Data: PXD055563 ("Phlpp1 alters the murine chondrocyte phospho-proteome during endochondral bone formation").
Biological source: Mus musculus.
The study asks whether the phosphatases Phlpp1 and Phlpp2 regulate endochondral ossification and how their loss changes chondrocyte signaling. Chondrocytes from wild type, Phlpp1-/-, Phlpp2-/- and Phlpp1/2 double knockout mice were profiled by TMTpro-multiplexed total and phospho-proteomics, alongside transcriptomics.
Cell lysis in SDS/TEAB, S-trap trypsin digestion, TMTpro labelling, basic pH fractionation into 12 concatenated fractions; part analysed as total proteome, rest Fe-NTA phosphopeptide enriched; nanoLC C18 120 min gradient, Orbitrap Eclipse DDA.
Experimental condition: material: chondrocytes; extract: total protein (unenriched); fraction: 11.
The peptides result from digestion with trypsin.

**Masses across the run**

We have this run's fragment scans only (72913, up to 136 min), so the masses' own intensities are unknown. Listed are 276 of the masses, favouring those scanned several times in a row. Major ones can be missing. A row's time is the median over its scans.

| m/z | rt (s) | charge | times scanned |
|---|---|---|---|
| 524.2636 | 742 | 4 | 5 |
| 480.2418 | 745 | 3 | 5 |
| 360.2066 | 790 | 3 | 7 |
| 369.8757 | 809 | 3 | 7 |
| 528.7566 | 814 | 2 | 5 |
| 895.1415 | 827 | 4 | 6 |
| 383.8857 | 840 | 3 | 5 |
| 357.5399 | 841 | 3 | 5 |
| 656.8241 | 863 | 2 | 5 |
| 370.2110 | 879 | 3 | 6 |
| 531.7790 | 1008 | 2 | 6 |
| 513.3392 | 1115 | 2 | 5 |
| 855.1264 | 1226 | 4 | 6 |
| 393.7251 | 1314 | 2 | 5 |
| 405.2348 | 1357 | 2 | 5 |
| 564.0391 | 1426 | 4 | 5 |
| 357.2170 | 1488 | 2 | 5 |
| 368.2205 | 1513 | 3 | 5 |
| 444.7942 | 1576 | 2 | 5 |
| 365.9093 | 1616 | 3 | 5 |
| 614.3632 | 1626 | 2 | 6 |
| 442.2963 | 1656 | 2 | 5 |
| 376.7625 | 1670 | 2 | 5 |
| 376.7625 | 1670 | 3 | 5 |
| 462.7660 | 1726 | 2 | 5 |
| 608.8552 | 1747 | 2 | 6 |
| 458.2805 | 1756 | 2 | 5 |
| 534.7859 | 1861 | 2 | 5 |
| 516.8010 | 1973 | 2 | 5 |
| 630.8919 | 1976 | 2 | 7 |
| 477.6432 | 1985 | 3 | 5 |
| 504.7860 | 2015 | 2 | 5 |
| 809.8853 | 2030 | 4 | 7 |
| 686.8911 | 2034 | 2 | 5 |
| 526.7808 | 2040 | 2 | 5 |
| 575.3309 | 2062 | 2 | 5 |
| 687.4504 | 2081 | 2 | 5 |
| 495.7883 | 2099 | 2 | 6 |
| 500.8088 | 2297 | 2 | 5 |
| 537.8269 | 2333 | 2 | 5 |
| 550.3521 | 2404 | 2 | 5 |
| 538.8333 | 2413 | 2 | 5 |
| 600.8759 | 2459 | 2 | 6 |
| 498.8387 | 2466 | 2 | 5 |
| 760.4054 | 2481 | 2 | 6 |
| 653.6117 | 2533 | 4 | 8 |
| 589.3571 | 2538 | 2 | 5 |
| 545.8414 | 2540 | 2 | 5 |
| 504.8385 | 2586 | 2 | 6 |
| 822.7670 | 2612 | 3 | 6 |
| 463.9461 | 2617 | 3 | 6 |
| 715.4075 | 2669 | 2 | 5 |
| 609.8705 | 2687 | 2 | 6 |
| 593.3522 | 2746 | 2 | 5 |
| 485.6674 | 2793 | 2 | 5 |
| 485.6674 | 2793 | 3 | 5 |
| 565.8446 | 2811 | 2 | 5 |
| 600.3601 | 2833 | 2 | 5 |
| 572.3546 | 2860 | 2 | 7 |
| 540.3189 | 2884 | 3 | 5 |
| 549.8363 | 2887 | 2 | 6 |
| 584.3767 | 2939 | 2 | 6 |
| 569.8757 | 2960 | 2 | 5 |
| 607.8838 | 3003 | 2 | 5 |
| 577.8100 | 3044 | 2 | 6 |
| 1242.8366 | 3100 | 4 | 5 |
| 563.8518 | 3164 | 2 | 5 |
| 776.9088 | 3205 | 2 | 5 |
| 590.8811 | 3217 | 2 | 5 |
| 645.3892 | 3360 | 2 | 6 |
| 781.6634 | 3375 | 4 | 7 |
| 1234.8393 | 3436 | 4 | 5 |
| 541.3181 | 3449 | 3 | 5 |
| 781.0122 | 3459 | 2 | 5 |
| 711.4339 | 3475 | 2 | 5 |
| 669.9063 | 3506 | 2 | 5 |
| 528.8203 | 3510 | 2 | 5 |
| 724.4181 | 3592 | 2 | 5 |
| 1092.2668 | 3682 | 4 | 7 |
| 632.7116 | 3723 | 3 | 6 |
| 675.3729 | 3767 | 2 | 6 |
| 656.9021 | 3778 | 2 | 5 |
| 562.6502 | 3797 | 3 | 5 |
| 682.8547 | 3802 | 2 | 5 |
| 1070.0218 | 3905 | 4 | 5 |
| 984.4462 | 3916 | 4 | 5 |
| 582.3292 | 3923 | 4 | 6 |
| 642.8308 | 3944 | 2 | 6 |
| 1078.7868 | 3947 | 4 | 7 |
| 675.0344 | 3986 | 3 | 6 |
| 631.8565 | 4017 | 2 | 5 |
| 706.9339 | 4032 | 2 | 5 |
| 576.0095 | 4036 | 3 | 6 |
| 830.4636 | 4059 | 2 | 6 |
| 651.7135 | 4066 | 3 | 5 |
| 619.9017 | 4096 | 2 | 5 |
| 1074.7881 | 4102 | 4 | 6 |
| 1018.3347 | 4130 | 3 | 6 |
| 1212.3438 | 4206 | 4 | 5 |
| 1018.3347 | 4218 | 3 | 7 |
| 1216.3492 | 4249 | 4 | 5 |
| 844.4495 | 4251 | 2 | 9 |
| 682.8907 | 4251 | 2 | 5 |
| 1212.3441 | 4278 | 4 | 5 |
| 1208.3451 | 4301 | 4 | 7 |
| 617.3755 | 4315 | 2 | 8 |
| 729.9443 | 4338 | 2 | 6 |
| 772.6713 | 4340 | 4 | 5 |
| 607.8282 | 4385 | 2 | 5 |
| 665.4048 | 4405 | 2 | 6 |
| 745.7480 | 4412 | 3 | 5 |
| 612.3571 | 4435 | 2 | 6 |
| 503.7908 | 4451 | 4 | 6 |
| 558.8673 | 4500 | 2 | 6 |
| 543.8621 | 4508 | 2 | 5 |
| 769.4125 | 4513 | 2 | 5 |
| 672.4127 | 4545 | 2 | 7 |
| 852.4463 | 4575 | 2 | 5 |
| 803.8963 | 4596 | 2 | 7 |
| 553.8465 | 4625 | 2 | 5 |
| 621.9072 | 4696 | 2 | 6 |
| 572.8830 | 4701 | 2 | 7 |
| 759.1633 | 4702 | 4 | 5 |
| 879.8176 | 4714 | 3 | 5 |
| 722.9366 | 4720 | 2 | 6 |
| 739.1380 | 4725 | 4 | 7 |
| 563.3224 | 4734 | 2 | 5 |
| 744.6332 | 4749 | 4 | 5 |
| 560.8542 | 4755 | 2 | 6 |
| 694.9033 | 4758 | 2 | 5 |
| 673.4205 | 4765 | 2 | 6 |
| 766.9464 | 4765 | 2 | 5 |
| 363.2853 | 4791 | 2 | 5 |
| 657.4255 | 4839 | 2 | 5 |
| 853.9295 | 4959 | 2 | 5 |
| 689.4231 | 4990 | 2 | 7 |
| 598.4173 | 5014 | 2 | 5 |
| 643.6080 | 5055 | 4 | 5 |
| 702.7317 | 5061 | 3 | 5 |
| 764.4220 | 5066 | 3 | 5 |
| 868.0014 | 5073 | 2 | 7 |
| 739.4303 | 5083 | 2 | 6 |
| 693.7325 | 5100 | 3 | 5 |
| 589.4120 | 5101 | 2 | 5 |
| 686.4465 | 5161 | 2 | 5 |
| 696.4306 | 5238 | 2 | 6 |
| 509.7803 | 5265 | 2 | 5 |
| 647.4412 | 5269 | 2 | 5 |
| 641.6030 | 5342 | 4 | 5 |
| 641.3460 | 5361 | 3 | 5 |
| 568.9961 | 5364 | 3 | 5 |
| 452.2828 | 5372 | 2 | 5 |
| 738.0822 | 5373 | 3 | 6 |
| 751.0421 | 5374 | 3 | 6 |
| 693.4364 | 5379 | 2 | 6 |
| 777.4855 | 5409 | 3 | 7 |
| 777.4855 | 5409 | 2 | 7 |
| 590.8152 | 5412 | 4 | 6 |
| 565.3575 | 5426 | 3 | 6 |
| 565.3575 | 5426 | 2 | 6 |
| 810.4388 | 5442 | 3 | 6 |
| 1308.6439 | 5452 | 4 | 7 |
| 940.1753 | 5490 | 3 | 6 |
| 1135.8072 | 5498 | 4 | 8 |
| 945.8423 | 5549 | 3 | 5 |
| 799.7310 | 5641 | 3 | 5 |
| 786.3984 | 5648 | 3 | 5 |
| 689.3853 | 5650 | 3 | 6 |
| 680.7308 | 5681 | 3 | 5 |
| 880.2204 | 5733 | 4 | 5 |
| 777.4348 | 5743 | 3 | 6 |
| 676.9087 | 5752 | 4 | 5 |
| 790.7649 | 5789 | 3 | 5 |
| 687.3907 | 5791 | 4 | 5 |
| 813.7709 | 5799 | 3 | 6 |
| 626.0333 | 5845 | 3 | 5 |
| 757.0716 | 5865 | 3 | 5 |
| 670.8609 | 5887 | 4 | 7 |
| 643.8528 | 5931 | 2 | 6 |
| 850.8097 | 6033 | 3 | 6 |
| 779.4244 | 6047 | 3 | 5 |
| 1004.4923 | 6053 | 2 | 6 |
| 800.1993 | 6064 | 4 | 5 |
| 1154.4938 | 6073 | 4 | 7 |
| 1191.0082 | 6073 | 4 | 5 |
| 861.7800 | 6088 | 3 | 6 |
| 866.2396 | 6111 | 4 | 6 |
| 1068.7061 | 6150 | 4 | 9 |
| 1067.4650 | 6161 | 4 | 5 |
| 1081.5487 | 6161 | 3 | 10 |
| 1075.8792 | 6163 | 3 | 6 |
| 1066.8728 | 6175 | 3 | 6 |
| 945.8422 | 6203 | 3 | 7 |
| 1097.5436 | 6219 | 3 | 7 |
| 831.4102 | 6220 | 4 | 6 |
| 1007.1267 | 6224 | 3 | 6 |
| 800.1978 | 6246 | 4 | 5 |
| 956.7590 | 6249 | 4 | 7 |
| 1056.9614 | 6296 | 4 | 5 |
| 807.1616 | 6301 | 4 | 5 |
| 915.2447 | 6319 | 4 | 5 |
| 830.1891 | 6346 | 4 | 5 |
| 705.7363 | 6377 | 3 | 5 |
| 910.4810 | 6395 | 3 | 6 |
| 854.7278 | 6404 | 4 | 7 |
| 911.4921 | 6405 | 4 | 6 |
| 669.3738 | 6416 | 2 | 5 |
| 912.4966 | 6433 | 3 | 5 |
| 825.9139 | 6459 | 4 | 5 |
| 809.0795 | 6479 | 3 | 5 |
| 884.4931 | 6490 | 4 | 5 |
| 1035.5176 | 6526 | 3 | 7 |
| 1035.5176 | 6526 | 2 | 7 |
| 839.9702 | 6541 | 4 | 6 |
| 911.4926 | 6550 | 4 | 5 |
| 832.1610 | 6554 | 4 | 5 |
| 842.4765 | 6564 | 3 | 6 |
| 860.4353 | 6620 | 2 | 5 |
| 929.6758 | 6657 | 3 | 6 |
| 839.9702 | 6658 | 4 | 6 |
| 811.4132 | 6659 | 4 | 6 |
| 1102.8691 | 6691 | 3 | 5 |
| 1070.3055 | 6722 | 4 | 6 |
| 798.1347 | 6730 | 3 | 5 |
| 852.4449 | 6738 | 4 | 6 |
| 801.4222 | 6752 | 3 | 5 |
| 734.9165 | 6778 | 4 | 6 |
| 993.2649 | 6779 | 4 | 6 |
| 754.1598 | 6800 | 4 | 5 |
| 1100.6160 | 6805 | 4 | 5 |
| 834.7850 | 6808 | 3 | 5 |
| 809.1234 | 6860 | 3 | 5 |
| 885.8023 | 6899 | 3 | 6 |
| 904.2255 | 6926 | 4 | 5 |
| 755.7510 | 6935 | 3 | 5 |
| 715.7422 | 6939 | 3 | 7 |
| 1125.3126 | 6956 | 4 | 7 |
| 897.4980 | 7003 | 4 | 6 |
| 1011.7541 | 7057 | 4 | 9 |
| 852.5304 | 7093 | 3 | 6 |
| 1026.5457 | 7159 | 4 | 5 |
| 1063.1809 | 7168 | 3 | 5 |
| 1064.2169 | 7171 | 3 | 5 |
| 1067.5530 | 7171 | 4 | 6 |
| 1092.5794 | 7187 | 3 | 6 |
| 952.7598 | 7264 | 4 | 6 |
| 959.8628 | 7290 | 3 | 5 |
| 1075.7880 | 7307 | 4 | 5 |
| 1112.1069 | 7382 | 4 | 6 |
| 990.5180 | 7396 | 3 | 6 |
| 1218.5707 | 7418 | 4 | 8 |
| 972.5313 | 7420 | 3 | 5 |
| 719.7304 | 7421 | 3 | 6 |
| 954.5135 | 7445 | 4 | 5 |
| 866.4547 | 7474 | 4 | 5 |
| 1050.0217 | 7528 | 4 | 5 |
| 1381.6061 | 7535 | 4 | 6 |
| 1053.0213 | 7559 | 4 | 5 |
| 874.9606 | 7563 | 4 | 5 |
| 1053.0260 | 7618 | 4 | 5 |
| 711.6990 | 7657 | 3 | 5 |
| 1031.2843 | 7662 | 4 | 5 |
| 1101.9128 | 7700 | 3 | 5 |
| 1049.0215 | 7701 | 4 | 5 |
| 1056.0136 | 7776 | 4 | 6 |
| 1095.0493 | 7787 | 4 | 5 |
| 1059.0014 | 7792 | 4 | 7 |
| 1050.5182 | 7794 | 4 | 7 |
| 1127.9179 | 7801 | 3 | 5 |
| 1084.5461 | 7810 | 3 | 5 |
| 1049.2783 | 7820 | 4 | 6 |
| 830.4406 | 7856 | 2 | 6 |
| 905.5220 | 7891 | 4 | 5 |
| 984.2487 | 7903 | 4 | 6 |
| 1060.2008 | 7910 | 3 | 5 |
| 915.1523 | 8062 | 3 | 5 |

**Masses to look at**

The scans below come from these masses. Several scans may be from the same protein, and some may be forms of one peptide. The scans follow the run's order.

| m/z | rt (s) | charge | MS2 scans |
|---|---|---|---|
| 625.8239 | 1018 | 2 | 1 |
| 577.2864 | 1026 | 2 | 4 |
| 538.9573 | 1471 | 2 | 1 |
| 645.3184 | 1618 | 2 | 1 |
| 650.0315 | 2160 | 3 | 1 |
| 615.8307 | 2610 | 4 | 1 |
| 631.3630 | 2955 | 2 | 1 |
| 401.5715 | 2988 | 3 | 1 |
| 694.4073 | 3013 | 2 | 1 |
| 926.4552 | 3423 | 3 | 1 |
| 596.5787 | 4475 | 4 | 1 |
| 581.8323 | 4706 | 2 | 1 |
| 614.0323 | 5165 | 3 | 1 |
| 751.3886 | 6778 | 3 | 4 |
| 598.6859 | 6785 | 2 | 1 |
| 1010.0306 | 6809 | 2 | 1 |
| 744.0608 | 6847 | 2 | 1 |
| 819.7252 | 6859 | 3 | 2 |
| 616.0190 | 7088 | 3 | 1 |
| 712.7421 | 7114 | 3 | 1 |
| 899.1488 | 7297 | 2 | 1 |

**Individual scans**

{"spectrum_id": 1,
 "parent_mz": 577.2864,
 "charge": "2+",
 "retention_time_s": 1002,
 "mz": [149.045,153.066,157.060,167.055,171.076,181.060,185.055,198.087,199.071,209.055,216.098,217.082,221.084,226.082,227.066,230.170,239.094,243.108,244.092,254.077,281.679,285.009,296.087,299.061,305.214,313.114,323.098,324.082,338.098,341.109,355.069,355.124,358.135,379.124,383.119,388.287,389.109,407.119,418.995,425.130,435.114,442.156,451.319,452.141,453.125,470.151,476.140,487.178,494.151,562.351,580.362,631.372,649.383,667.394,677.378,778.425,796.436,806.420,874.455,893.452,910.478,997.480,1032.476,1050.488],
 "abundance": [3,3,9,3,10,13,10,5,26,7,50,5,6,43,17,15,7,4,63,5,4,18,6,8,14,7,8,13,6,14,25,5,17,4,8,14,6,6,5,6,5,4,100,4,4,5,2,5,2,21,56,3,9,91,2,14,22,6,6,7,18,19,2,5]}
Best candidate: NENESEK[TMTpro]
Conf.: 99%
Labelled peaks: 199.071: internal ES-H2O | 216.098: a2 | 217.082: internal ES | 226.082: b2-H2O | 227.066: b2-NH3 | 244.092: b2 | 305.214: intact tag | 341.109: b3-NH3 | 358.135: b3 | 451.319: y1 | 470.151: b4-NH3 | 487.178: b4 | 562.351: y2-H2O | 580.362: y2 | 649.383: y3-H2O | 667.394: y3 | 778.425: y4-H2O | 796.436: y4 | 893.452: y5-NH3 | 910.478: y5

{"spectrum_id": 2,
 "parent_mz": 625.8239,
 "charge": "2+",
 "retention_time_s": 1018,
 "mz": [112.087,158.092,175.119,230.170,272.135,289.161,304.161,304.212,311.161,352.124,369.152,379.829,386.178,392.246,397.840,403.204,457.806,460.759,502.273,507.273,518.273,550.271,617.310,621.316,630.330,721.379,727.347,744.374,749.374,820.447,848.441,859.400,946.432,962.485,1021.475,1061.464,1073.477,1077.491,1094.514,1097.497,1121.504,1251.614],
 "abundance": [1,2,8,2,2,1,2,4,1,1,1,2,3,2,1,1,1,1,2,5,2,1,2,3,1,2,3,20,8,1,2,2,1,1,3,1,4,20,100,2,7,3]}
Best candidate: [TMTpro]-SDNQVNNR
Conf.: 99%
Labelled peaks: 112.087: Imm-R-NH3 | 158.092: y1-NH3 | 175.119: y1 | 272.135: y2-NH3 | 289.161: y2 | 386.178: y3-NH3 | 392.246: b1 | 403.204: y3 | 502.273: y4 | 507.273: b2 | 617.310: precursor-NH3 2+ | 621.316: b3 | 630.330: y5 | 721.379: a4 | 727.347: y6-NH3 | 744.374: y6 | 749.374: b4 | 820.447: a5 | 848.441: b5 | 859.400: y7 | 962.485: b6

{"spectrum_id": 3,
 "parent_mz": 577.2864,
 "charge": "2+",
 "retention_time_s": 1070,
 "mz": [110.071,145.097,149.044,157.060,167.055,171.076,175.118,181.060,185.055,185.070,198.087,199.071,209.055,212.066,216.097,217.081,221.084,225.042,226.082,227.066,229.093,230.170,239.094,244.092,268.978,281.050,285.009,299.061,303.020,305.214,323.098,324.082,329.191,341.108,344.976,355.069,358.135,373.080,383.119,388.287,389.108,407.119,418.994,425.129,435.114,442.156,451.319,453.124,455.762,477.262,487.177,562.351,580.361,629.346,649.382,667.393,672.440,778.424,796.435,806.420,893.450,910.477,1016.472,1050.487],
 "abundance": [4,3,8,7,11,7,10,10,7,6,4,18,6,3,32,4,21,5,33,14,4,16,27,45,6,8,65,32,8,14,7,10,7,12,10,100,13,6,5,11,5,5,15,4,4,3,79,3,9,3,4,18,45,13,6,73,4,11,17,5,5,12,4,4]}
The same precursor as scan 1. Shared peaks include that scan's b2, b3, b4, y1, y2, y3, y4 and y5.
Best candidate: NENESEK[TMTpro]
Conf.: 99%
Labelled peaks: 199.071: internal ES-H2O | 216.097: a2 | 217.081: internal ES | 226.082: b2-H2O | 227.066: b2-NH3 | 244.092: b2 | 305.214: intact tag | 341.108: b3-NH3 | 358.135: b3 | 451.319: y1 | 487.177: b4 | 562.351: y2-H2O | 580.361: y2 | 649.382: y3-H2O | 667.393: y3 | 778.424: y4-H2O | 796.435: y4 | 893.450: y5-NH3 | 910.477: y5

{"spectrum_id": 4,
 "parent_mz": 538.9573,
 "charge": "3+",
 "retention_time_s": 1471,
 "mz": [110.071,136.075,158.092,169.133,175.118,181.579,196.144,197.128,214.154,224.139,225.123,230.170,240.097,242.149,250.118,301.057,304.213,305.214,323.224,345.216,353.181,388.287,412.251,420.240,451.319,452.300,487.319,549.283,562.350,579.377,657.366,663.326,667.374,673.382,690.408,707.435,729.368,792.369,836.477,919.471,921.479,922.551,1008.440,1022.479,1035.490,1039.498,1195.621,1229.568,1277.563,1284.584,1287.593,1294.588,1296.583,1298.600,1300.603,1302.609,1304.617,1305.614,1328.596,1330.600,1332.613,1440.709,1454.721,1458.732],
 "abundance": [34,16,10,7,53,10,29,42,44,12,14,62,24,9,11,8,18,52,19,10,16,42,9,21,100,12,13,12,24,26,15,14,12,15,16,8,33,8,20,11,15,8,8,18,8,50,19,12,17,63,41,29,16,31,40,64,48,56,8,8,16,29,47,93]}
Best candidate: [TMTpro]-N[Deamidated]ENESEK[TMTpro]R
Conf.: 80%
Labelled peaks: 158.092: y1-NH3 | 175.118: y1 | 304.213: y2 2+ | 305.214: intact tag | 412.251: y4 2+ | 420.240: b1 | 549.283: b2 | 663.326: b3 | 792.369: b4 | 1008.440: b6 | 1195.621: y7

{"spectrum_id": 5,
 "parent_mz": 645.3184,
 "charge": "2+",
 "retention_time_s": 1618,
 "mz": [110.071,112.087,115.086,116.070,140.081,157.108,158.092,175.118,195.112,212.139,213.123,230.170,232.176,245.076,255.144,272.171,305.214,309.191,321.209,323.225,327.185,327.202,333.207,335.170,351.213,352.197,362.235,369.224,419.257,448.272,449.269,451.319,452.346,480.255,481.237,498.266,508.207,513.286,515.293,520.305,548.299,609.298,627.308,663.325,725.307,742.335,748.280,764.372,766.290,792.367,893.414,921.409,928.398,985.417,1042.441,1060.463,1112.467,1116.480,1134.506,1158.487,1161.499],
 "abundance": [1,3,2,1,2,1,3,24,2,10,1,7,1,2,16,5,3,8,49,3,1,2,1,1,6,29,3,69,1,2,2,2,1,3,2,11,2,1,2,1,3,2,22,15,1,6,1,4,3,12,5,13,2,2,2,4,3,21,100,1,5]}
Best candidate: [TMTpro]-GGEDEEPPR
Conf.: 99%
Labelled peaks: 112.087: Imm-R-NH3 | 157.108: y1-H2O | 158.092: y1-NH3 | 175.118: y1 | 195.112: internal PP | 245.076: internal ED | 255.144: y2-NH3 | 272.171: y2 | 305.214: intact tag | 351.213: y3-H2O | 352.197: y3-NH3 | 362.235: b1 | 369.224: y3 | 419.257: b2 | 480.255: y4-H2O | 481.237: y4-NH3 | 498.266: y4 | 520.305: a3 | 548.299: b3 | 609.298: y5-H2O | 627.308: y5 | 663.325: b4 | 725.307: y6-NH3 | 742.335: y6 | 764.372: a5 | 792.367: b5 | 893.414: a6 | 921.409: b6 | 928.398: y8

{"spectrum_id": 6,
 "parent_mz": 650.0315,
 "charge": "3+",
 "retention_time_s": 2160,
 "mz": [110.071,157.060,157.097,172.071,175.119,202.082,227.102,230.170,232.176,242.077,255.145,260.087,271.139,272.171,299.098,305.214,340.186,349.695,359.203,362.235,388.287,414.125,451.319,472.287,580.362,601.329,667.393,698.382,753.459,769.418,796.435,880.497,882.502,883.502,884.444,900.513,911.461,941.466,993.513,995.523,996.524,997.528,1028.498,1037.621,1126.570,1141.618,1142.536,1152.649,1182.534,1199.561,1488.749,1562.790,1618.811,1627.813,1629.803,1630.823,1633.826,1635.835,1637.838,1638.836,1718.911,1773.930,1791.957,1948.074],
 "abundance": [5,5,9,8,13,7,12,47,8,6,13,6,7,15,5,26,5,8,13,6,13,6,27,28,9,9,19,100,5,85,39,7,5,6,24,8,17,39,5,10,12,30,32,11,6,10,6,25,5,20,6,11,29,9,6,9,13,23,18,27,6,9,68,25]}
Against scan 1, this peptide measures about 794.51 Da heavier. The peaks in common include scan 1's y1, y2, y3 and y4. Shifted by that mass: scan 1's b3 to 1152.649 (b5 here).
Best candidate: [TMTpro]-GK[TMTpro]NEN[Deamidated]ESEK[TMTpro]
Conf.: 90%
Labelled peaks: 305.214: intact tag | 362.235: b1 | 451.319: y1 | 580.362: y2 | 667.393: y3 | 796.435: y4 | 911.461: y5 | 1037.621: b4 | 1152.649: b5 | 1948.074: precursor

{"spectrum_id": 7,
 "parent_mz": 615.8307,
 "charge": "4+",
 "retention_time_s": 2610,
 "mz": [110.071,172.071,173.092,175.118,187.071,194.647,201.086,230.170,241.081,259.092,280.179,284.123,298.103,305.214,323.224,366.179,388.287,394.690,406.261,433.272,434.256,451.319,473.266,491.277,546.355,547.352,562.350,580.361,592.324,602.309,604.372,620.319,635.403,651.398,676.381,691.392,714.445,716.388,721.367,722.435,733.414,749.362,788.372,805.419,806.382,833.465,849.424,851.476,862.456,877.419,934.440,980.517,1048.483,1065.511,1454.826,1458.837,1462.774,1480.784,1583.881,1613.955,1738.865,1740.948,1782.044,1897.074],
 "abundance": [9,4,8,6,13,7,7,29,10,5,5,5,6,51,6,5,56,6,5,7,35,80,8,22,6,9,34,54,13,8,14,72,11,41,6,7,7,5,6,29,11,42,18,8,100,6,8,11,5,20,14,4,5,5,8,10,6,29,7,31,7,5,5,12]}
Best candidate: [TMTpro]-EGEEGAGNK[TMTpro]EEAAEK[TMTpro]
Conf.: 99%
Labelled peaks: 172.071: internal GN | 173.092: internal EA-CO | 187.071: internal GE | 201.086: internal EA | 241.081: internal EE-H2O | 259.092: internal EE | 305.214: intact tag | 406.261: a1 | 434.256: b1 | 451.319: y1 | 473.266: b2-H2O | 491.277: b2 | 547.352: internal NK[TMTpro] | 562.350: y2-H2O | 580.361: y2 | 592.324: a3 | 602.309: b3-H2O | 604.372: internal GNK[TMTpro] | 620.319: b3 | 651.398: y3 | 691.392: internal K[TMTpro]EE | 721.367: a4 | 722.435: y4 | 733.414: internal GNK[TMTpro]E | 749.362: b4 | 788.372: b5-H2O | 805.419: b10 2+ | 806.382: b5 | 833.465: y5-H2O | 849.424: a6 | 851.476: y5 | 877.419: b6 | 934.440: b7 | 980.517: y6 | 1048.483: b8 | 1462.774: b9-H2O | 1480.784: b9 | 1583.881: y9 | 1738.865: b11

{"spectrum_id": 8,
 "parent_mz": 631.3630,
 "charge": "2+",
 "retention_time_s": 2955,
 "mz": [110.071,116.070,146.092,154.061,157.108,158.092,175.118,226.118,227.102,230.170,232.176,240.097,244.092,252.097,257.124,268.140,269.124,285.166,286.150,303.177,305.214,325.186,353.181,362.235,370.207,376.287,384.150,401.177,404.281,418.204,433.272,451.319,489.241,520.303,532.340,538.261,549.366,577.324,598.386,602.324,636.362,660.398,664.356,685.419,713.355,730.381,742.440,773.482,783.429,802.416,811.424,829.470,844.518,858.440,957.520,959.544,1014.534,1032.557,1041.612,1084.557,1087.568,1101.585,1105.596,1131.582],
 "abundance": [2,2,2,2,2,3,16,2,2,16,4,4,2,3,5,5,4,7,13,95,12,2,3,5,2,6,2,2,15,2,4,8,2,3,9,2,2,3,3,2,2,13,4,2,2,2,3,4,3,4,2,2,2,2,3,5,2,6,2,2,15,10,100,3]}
Best candidate: [TMTpro]-VQQLADQR
Conf.: 99%
Labelled peaks: 157.108: y1-H2O | 158.092: y1-NH3 | 175.118: y1 | 244.092: internal DQ | 257.124: internal QQ | 285.166: y2-H2O | 286.150: y2-NH3 | 303.177: y2 | 305.214: intact tag | 370.207: internal QQL | 376.287: a1 | 401.177: y3-NH3 | 404.281: b1 | 418.204: y3 | 489.241: y4 | 532.340: b2 | 602.324: y5 | 660.398: b3 | 713.355: y6-NH3 | 730.381: y6 | 773.482: b4 | 844.518: b5 | 858.440: y7 | 959.544: b6

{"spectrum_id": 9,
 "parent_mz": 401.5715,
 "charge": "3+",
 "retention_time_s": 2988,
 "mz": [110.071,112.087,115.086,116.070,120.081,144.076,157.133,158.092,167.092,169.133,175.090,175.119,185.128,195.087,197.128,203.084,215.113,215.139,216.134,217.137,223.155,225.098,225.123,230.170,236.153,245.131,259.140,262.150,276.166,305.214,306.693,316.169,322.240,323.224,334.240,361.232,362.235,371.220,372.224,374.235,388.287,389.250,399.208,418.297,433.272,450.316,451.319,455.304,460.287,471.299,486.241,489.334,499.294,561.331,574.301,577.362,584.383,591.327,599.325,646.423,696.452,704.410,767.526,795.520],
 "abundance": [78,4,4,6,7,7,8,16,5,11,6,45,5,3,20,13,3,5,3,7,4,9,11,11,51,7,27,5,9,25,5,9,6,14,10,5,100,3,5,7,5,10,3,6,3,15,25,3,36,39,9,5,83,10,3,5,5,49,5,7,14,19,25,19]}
Best candidate: [TMTpro]-GHLMAITR
Conf.: 99%
Labelled peaks: 110.071: Imm-H | 112.087: Imm-R-NH3 | 157.133: internal AI-CO | 158.092: y1-NH3 | 175.090: internal MA-CO | 175.119: y1 | 185.128: internal AI | 197.128: internal IT-H2O | 203.084: internal MA | 215.139: internal IT | 217.137: internal LM-CO | 245.131: internal LM | 259.140: y2-NH3 | 276.166: y2 | 305.214: intact tag | 306.693: b3 2+ | 316.169: internal LMA | 334.240: a1 | 362.235: b1 | 372.224: y3-NH3 | 389.250: y3 | 460.287: y4 | 471.299: a2 | 499.294: b2 | 574.301: y5-NH3 | 584.383: a3 | 591.327: y5 | 704.410: y6

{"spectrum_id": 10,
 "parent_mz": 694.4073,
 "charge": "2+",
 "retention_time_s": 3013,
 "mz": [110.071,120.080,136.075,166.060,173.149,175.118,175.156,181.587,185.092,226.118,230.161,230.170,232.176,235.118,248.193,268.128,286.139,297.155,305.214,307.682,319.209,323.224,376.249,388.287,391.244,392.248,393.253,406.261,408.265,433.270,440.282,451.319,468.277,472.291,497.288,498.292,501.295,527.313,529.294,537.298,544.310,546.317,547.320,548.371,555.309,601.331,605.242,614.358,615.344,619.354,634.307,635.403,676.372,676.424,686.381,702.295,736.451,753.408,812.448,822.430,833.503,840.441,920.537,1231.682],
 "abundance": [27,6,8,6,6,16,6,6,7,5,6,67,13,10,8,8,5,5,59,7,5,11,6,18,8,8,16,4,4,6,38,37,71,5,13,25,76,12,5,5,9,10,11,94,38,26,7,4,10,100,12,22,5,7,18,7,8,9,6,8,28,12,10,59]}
Best candidate: [TMTpro]-YSPTSPK[TMTpro]
Conf.: 99%
Labelled peaks: 136.075: Imm-Y | 268.128: internal SPT-H2O | 286.139: internal SPT | 305.214: intact tag | 440.282: a1 | 451.319: y1 | 468.277: b1 | 527.313: a2 | 537.298: b2-H2O | 548.371: y2 | 555.309: b2 | 635.403: y3 | 736.451: y4 | 753.408: b4 | 812.448: a5 | 822.430: b5-H2O | 833.503: y5 | 840.441: b5 | 920.537: y6

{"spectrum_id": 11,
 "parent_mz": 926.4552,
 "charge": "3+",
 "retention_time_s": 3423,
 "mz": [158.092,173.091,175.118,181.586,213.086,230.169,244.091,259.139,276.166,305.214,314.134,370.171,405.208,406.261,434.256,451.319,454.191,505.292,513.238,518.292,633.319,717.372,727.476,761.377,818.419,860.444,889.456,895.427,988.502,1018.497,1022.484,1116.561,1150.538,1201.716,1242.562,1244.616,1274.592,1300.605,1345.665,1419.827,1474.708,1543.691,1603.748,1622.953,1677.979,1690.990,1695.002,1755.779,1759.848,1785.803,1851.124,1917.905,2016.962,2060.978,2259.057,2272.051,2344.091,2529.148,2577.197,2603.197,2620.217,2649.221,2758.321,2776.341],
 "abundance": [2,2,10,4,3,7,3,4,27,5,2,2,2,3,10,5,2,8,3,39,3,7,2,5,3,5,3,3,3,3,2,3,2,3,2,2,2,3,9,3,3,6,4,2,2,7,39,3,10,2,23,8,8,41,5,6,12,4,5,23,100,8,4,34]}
Best candidate: [TMTpro]-EAPDTAEREETQQQVQDLETR
Conf.: 99%
Labelled peaks: 158.092: y1-NH3 | 173.091: internal TA | 175.118: y1 | 213.086: internal PD | 244.091: internal QD | 259.139: y2-NH3 | 276.166: y2 | 305.214: intact tag | 314.134: internal PDT | 405.208: y3 | 406.261: a1 | 434.256: b1 | 505.292: b2 | 518.292: y4 | 633.319: y5 | 717.372: b4 | 761.377: y6 | 818.419: b5 | 860.444: y7 | 889.456: b6 | 895.427: b13 2+ | 988.502: y8 | 1018.497: b7 | 1022.484: y17-NH3 2+ | 1116.561: y9 | 1244.616: y10 | 1345.665: y11 | 1474.708: y12 | 1603.748: y13 | 1759.848: y14 | 1917.905: b14 | 2016.962: b15 | 2060.978: y17 | 2344.091: y20

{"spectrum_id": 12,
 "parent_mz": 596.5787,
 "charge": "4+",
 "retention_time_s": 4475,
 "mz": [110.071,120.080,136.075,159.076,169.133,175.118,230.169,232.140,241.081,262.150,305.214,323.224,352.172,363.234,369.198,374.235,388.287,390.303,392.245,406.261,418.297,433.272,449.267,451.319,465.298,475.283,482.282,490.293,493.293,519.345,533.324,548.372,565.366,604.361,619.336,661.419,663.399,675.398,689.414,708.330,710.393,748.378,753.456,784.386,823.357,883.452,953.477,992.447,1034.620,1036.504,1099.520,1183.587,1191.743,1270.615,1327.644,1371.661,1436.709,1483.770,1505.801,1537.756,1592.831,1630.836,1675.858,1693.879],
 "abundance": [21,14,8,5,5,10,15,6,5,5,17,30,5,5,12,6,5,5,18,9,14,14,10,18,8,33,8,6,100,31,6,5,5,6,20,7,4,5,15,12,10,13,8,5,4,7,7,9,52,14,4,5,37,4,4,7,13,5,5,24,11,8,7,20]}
Best candidate: [TMTpro]-TLPHFIK[TMTpro]DDYGPESR
Conf.: 99%
Labelled peaks: 110.071: Imm-H | 120.080: Imm-F | 136.075: Imm-Y | 175.118: y1 | 262.150: y2 | 305.214: intact tag | 406.261: b1 | 519.345: b2 | 708.330: y6 | 753.456: b4 | 823.357: y7 | 1483.770: y10 | 1630.836: y11

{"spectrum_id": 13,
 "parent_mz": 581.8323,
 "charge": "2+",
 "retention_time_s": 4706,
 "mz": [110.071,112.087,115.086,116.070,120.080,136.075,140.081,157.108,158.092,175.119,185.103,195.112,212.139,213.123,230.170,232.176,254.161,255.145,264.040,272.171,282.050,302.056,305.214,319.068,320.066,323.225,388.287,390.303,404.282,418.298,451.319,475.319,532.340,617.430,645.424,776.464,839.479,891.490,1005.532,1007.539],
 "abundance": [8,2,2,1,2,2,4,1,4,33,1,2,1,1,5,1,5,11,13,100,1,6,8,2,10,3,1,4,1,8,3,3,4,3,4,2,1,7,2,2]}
Best candidate: [TMTpro]-LGGLMDPR
Conf.: 99%
Labelled peaks: 112.087: Imm-R-NH3 | 157.108: y1-H2O | 158.092: y1-NH3 | 175.119: y1 | 254.161: y2-H2O | 255.145: y2-NH3 | 272.171: y2 | 305.214: intact tag | 390.303: a1 | 418.298: b1 | 475.319: b2 | 532.340: b3 | 617.430: a4 | 645.424: b4 | 776.464: b5 | 891.490: b6

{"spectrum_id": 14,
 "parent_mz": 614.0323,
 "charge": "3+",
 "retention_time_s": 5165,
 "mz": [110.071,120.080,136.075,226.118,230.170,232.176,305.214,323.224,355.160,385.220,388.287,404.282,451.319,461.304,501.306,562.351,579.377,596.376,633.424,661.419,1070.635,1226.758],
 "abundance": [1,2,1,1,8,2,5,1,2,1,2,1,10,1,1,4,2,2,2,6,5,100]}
Best candidate: [TMTpro]-VTGVPGAEFVQK[TMTpro]
Conf.: 90%
Labelled peaks: 120.080: Imm-F | 305.214: intact tag | 404.282: b1 | 451.319: y1 | 562.351: b3 | 579.377: y2 | 633.424: a4 | 661.419: b4

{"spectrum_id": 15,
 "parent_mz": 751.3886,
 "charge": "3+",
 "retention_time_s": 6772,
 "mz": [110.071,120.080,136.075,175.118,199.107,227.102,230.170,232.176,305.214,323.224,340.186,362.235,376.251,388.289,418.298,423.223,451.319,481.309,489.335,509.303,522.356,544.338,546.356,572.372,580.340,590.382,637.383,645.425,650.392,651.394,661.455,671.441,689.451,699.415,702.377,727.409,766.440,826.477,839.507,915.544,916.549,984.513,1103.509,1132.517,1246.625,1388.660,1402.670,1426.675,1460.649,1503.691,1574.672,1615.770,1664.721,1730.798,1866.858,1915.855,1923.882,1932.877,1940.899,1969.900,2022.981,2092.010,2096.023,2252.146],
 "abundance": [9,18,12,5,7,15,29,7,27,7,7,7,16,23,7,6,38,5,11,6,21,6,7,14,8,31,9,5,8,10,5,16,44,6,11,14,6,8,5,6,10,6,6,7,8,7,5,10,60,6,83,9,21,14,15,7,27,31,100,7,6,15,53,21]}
Best candidate: [TMTpro]-GFAFVYFENVDDAK[TMTpro] + a sodium ion in place of a proton (+21.982 Da) (site open)
Conf.: 90%
Labelled peaks: 120.080: Imm-F | 136.075: Imm-Y | 305.214: intact tag | 362.235: b1 | 451.319: y1 | 481.309: a2 | 509.303: b2 | 522.356: y2 | 580.340: b3 | 637.383: y3 | 699.415: a4 | 727.409: b4 | 826.477: b5 | 1426.675: y9 | 1615.770: b11 | 1730.798: b12 | 2252.146: precursor

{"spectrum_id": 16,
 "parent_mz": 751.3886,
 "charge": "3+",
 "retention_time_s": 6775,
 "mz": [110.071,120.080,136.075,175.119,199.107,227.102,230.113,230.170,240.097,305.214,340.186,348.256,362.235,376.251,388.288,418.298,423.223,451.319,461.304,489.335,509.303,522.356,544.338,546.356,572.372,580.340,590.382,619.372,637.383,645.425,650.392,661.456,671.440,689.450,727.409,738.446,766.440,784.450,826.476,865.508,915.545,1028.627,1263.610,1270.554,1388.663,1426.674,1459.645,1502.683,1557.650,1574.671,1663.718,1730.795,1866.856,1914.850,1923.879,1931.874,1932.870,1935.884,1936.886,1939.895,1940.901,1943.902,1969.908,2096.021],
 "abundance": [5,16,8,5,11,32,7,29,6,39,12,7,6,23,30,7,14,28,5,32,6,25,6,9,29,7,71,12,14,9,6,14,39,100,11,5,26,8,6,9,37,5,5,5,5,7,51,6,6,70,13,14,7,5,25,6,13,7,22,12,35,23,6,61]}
Best candidate: [TMTpro]-GFAFVYFENVDDAK[TMTpro] plus a sodium ion in place of a proton (+21.982 Da), site not determined
Conf.: 40%
Labelled peaks: 120.080: Imm-F | 136.075: Imm-Y | 305.214: intact tag | 362.235: b1 | 451.319: y1 | 509.303: b2 | 522.356: y2 | 580.340: b3 | 619.372: y3-H2O | 637.383: y3 | 727.409: b4 | 826.476: b5 | 1263.610: y8 | 1426.674: y9 | 1730.795: b12

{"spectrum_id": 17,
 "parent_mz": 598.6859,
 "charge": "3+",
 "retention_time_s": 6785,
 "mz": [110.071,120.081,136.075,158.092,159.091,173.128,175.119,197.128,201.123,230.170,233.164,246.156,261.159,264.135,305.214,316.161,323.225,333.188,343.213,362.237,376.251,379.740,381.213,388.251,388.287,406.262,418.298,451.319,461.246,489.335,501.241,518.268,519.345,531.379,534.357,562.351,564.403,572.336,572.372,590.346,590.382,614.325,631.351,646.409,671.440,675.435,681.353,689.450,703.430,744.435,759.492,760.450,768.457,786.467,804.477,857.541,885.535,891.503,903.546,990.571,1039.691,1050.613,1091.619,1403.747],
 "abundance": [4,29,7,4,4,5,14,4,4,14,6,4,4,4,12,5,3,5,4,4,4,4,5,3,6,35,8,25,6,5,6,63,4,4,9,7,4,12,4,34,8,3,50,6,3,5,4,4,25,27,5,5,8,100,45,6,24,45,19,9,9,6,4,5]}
Best candidate: [TMTpro]-TPSLTVFLLGQSAR
Conf.: 99%
Labelled peaks: 120.081: Imm-F | 158.092: y1-NH3 | 173.128: internal SL-CO | 175.119: y1 | 201.123: internal SL | 233.164: internal FL-CO | 246.156: y2 | 261.159: internal FL | 305.214: intact tag | 316.161: y3-NH3 | 333.188: y3 | 406.262: b1 | 461.246: y4 | 501.241: y5-NH3 | 518.268: y5 | 562.351: a3 | 572.336: b3-H2O | 590.346: b3 | 614.325: y6-NH3 | 631.351: y6 | 675.435: a4 | 703.430: b4 | 744.435: y7 | 786.467: b5-H2O | 804.477: b5 | 885.535: b6-H2O | 891.503: y8 | 903.546: b6 | 990.571: y9 | 1050.613: b7 | 1091.619: y10

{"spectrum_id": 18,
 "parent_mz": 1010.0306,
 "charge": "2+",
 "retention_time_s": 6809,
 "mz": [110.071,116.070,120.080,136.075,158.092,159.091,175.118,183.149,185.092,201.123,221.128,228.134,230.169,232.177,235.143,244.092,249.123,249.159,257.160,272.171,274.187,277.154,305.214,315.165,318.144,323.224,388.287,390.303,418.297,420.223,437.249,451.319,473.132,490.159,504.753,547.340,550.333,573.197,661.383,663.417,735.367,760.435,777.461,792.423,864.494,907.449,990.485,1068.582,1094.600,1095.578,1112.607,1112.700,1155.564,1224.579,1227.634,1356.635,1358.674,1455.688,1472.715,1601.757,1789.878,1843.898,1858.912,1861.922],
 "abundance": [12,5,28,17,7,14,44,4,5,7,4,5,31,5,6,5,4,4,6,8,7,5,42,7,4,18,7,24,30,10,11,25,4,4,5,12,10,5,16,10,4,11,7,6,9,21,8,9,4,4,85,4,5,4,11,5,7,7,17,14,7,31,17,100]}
Best candidate: [TMTpro]-IENMDTFSNLLYVR
Conf.: 99%
Labelled peaks: 120.080: Imm-F | 136.075: Imm-Y | 158.092: y1-NH3 | 175.118: y1 | 221.128: internal TF-CO | 228.134: internal NL | 244.092: internal EN | 249.123: internal TF | 249.159: internal LY-CO | 257.160: y2-NH3 | 274.187: y2 | 277.154: internal LY | 305.214: intact tag | 315.165: internal SNL | 390.303: a1 | 418.297: b1 | 420.223: y3-NH3 | 437.249: y3 | 490.159: internal ENMD | 547.340: b2 | 550.333: y4 | 661.383: b3 | 663.417: y5 | 760.435: y6-NH3 | 777.461: y6 | 792.423: b4 | 864.494: y7 | 907.449: b5 | 990.485: b6-H2O | 1094.600: y9-H2O | 1095.578: y9-NH3 | 1112.607: y9 | 1155.564: b7 | 1224.579: b8-H2O | 1227.634: y10 | 1356.635: b9 | 1358.674: y11 | 1455.688: y12-NH3 | 1472.715: y12 | 1601.757: y13

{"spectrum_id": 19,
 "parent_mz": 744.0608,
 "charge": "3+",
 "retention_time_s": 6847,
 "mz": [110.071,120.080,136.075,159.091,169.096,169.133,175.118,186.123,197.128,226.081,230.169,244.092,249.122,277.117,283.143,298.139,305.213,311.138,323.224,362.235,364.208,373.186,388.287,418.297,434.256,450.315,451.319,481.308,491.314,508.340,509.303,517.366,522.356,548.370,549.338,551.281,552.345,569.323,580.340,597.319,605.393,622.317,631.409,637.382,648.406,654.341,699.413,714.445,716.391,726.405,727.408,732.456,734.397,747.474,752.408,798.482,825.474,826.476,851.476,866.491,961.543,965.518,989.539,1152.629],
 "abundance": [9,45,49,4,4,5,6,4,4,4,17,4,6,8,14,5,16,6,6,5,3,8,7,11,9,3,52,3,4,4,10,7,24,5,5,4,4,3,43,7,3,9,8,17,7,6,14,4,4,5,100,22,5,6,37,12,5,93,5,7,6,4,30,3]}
Compared with scan 15, this peptide measures about 21.98 Da lighter. Shared peaks include that scan's b1, b2, b3, b4, b5, y1, y2 and y3.
Best candidate: [TMTpro]-GFAFVYFENVDDAK[TMTpro]
Conf.: 99%
Labelled peaks: 120.080: Imm-F | 136.075: Imm-Y | 226.081: internal EN-H2O | 244.092: internal EN | 249.122: internal FE-CO | 277.117: internal FE | 283.143: internal YF-CO | 305.213: intact tag | 311.138: internal YF | 362.235: b1 | 451.319: y1 | 481.308: a2 | 509.303: b2 | 522.356: y2 | 552.345: a3 | 580.340: b3 | 637.382: y3 | 699.413: a4 | 727.408: b4 | 734.397: y4-H2O | 752.408: y4 | 798.482: a5 | 826.476: b5 | 851.476: y5 | 961.543: a6 | 965.518: y6 | 989.539: b6

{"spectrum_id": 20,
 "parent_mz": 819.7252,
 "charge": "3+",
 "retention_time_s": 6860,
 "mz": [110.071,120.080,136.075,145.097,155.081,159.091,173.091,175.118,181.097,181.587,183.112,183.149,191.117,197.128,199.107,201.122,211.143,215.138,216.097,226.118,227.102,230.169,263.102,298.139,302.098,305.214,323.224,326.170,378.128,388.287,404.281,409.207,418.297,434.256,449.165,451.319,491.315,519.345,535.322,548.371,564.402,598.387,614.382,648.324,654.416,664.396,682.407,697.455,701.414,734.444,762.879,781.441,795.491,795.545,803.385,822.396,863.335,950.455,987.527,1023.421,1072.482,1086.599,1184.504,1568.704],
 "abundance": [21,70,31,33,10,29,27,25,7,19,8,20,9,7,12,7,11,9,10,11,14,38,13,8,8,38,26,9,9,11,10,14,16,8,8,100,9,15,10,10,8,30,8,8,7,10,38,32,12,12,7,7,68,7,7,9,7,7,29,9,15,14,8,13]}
Best candidate: not identified

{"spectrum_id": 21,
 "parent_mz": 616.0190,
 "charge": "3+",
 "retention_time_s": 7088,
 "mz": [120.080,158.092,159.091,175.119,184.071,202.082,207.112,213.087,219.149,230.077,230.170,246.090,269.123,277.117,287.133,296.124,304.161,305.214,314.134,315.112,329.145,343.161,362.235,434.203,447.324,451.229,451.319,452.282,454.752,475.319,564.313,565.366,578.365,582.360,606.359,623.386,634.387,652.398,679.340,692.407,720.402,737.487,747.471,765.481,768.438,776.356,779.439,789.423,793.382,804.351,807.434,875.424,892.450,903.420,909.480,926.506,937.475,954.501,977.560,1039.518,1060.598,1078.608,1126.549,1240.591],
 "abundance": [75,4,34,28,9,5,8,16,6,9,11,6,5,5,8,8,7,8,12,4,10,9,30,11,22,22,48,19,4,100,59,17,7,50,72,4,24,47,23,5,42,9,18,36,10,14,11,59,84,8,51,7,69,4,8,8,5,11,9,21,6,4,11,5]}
Best candidate: [TMTpro]-FLSLPDTWMK[TMTpro]
Conf.: 99%
Labelled peaks: 120.080: Imm-F | 159.091: Imm-W | 296.124: internal PDT-H2O | 305.214: intact tag | 314.134: internal PDT | 451.319: y1 | 452.282: b1 | 565.366: b2 | 582.360: y2 | 634.387: b3-H2O | 652.398: b3 | 737.487: a4 | 747.471: b4-H2O | 765.481: b4 | 768.438: y3 | 977.560: b6 | 1060.598: b7-H2O | 1078.608: b7

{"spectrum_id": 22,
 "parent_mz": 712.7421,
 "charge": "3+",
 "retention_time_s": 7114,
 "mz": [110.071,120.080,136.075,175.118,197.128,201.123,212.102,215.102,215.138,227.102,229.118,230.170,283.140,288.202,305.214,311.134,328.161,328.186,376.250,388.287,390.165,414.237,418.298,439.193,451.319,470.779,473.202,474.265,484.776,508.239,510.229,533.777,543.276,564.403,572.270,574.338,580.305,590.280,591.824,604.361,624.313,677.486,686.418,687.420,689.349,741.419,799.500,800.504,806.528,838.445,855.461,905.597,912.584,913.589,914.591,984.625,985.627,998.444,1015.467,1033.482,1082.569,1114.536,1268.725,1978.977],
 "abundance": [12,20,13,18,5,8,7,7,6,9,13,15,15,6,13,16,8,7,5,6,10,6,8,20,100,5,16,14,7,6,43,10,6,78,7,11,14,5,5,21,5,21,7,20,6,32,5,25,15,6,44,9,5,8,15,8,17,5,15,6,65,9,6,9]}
Best candidate: VDLTNPEYTVVVEIIK[TMTpro]
Conf.: 99%
Labelled peaks: 136.075: Imm-Y | 215.102: b2 | 305.214: intact tag | 328.186: b3 | 390.165: internal PEY | 451.319: y1 | 543.276: b5 | 564.403: y2 | 590.280: internal PEYTV | 677.486: y3 | 689.349: internal PEYTVV | 806.528: y4 | 905.597: y5 | 1015.467: b9-H2O | 1033.482: b9 | 1114.536: b10-H2O

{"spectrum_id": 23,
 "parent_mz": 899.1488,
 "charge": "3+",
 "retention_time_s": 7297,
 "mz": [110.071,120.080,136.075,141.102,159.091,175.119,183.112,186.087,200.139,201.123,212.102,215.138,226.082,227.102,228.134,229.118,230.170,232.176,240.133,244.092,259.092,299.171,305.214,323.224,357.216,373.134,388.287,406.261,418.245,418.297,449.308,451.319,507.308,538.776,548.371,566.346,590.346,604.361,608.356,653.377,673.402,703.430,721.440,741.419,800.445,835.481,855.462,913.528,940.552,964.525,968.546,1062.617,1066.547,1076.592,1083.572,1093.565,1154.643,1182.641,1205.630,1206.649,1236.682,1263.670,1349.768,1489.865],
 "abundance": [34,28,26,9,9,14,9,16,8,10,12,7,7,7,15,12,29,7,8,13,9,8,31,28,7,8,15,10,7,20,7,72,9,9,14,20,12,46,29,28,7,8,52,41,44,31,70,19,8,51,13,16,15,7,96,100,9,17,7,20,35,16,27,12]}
Best candidate: [TMTpro]-TTTLNEELGQVEYIFSDK[TMTpro]
Conf.: 99%
Labelled peaks: 120.080: Imm-F | 136.075: Imm-Y | 186.087: internal GQ | 200.139: internal LN-CO | 201.123: internal VE-CO | 215.138: internal TL | 226.082: internal NE-H2O | 228.134: internal LN | 229.118: internal VE | 244.092: internal NE | 259.092: internal EE | 299.171: internal LGQ | 305.214: intact tag | 373.134: internal NEE | 406.261: b1 | 451.319: y1 | 507.308: b2 | 566.346: y2 | 590.346: b3-H2O | 608.356: b3 | 653.377: y3 | 703.430: b4-H2O | 721.440: b4 | 800.445: y4 | 835.481: b5 | 913.528: y5 | 964.525: b6 | 1076.592: y6 | 1093.565: b7 | 1205.630: y7 | 1206.649: b8 | 1263.670: b9

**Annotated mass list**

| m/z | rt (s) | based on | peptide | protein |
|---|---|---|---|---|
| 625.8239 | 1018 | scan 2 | [TMTpro]-SDNQVNNR | Atp8b2 |
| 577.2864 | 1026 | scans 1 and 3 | NENESEK[TMTpro] | Eif1ax (or a close relative) |
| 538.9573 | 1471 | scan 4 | [TMTpro]-N[Deamidated]ENESEK[TMTpro]R (uncertain) | Eif1ax (or a close relative), if the peptide is right |
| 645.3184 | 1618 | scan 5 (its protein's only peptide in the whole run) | [TMTpro]-GGEDEEPPR | Pus1 (rests on one peptide) |
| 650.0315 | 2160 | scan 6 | [TMTpro]-GK[TMTpro]NEN[Deamidated]ESEK[TMTpro] | Eif1ax (or a close relative) |
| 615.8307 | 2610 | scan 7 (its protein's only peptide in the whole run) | [TMTpro]-EGEEGAGNK[TMTpro]EEAAEK[TMTpro] | Pbdc1 (rests on one peptide) |
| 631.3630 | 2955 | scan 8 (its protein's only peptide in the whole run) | [TMTpro]-VQQLADQR | Uap1l1 (rests on one peptide) |
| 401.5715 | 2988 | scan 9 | [TMTpro]-GHLMAITR | Polr2a |
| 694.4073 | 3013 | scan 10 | [TMTpro]-YSPTSPK[TMTpro] | Polr2a |
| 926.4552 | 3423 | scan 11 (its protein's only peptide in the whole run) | [TMTpro]-EAPDTAEREETQQQVQDLETR | Homer3 (rests on one peptide) |
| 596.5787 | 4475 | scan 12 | [TMTpro]-TLPHFIK[TMTpro]DDYGPESR | Polr2a |
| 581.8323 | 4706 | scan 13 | [TMTpro]-LGGLMDPR | Polr2a |
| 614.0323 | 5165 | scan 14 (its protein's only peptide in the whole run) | [TMTpro]-VTGVPGAEFVQK[TMTpro] | Mapk13 (rests on one peptide) |
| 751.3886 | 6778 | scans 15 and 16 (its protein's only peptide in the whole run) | [TMTpro]-GFAFVYFENVDDAK[TMTpro] + a sodium ion in place of a proton (+21.982 Da) (site open) | Tra2b (rests on one peptide) |
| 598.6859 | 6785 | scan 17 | [TMTpro]-TPSLTVFLLGQSAR | Polr2a |
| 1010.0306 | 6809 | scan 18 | [TMTpro]-IENMDTFSNLLYVR | Cdc23 |
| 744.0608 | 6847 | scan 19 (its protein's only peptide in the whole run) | [TMTpro]-GFAFVYFENVDDAK[TMTpro] | Tra2b (rests on one peptide) |
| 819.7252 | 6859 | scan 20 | unassigned | - |
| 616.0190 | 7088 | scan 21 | [TMTpro]-FLSLPDTWMK[TMTpro] | Cdc23 |
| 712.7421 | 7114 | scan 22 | VDLTNPEYTVVVEIIK[TMTpro] | Thumpd1 |
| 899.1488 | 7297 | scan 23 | [TMTpro]-TTTLNEELGQVEYIFSDK[TMTpro] | Atp8b2 |

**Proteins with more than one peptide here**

- Scans 1, 3 and 6: 2 peptides of Eukaryotic translation initiation factor 1A, X-chromosomal (Eif1ax, Q8BMJ3). These scans cover residues 15-23 of its 144 residues. Each could also come from a close relative. Scan 4 may belong here too.
- Scans 2 and 23: 2 peptides of Phospholipid-transporting ATPase ID (Atp8b2, P98199). These scans cover residues 125-132 and 395-412 of its 1209 residues.
- Scans 9, 10, 12, 13 and 17: 5 peptides of DNA-directed RNA polymerase II subunit RPB1 (Polr2a, P08775). These scans cover residues 54-61, 806-820, 1136-1149, 1409-1416 and 1832-1838 of its 1970 residues.
- Scans 18 and 21: 2 peptides of Cell division cycle protein 23 homolog (Cdc23, Q8BGZ4). These scans cover residues 221-230 and 297-310 of its 597 residues.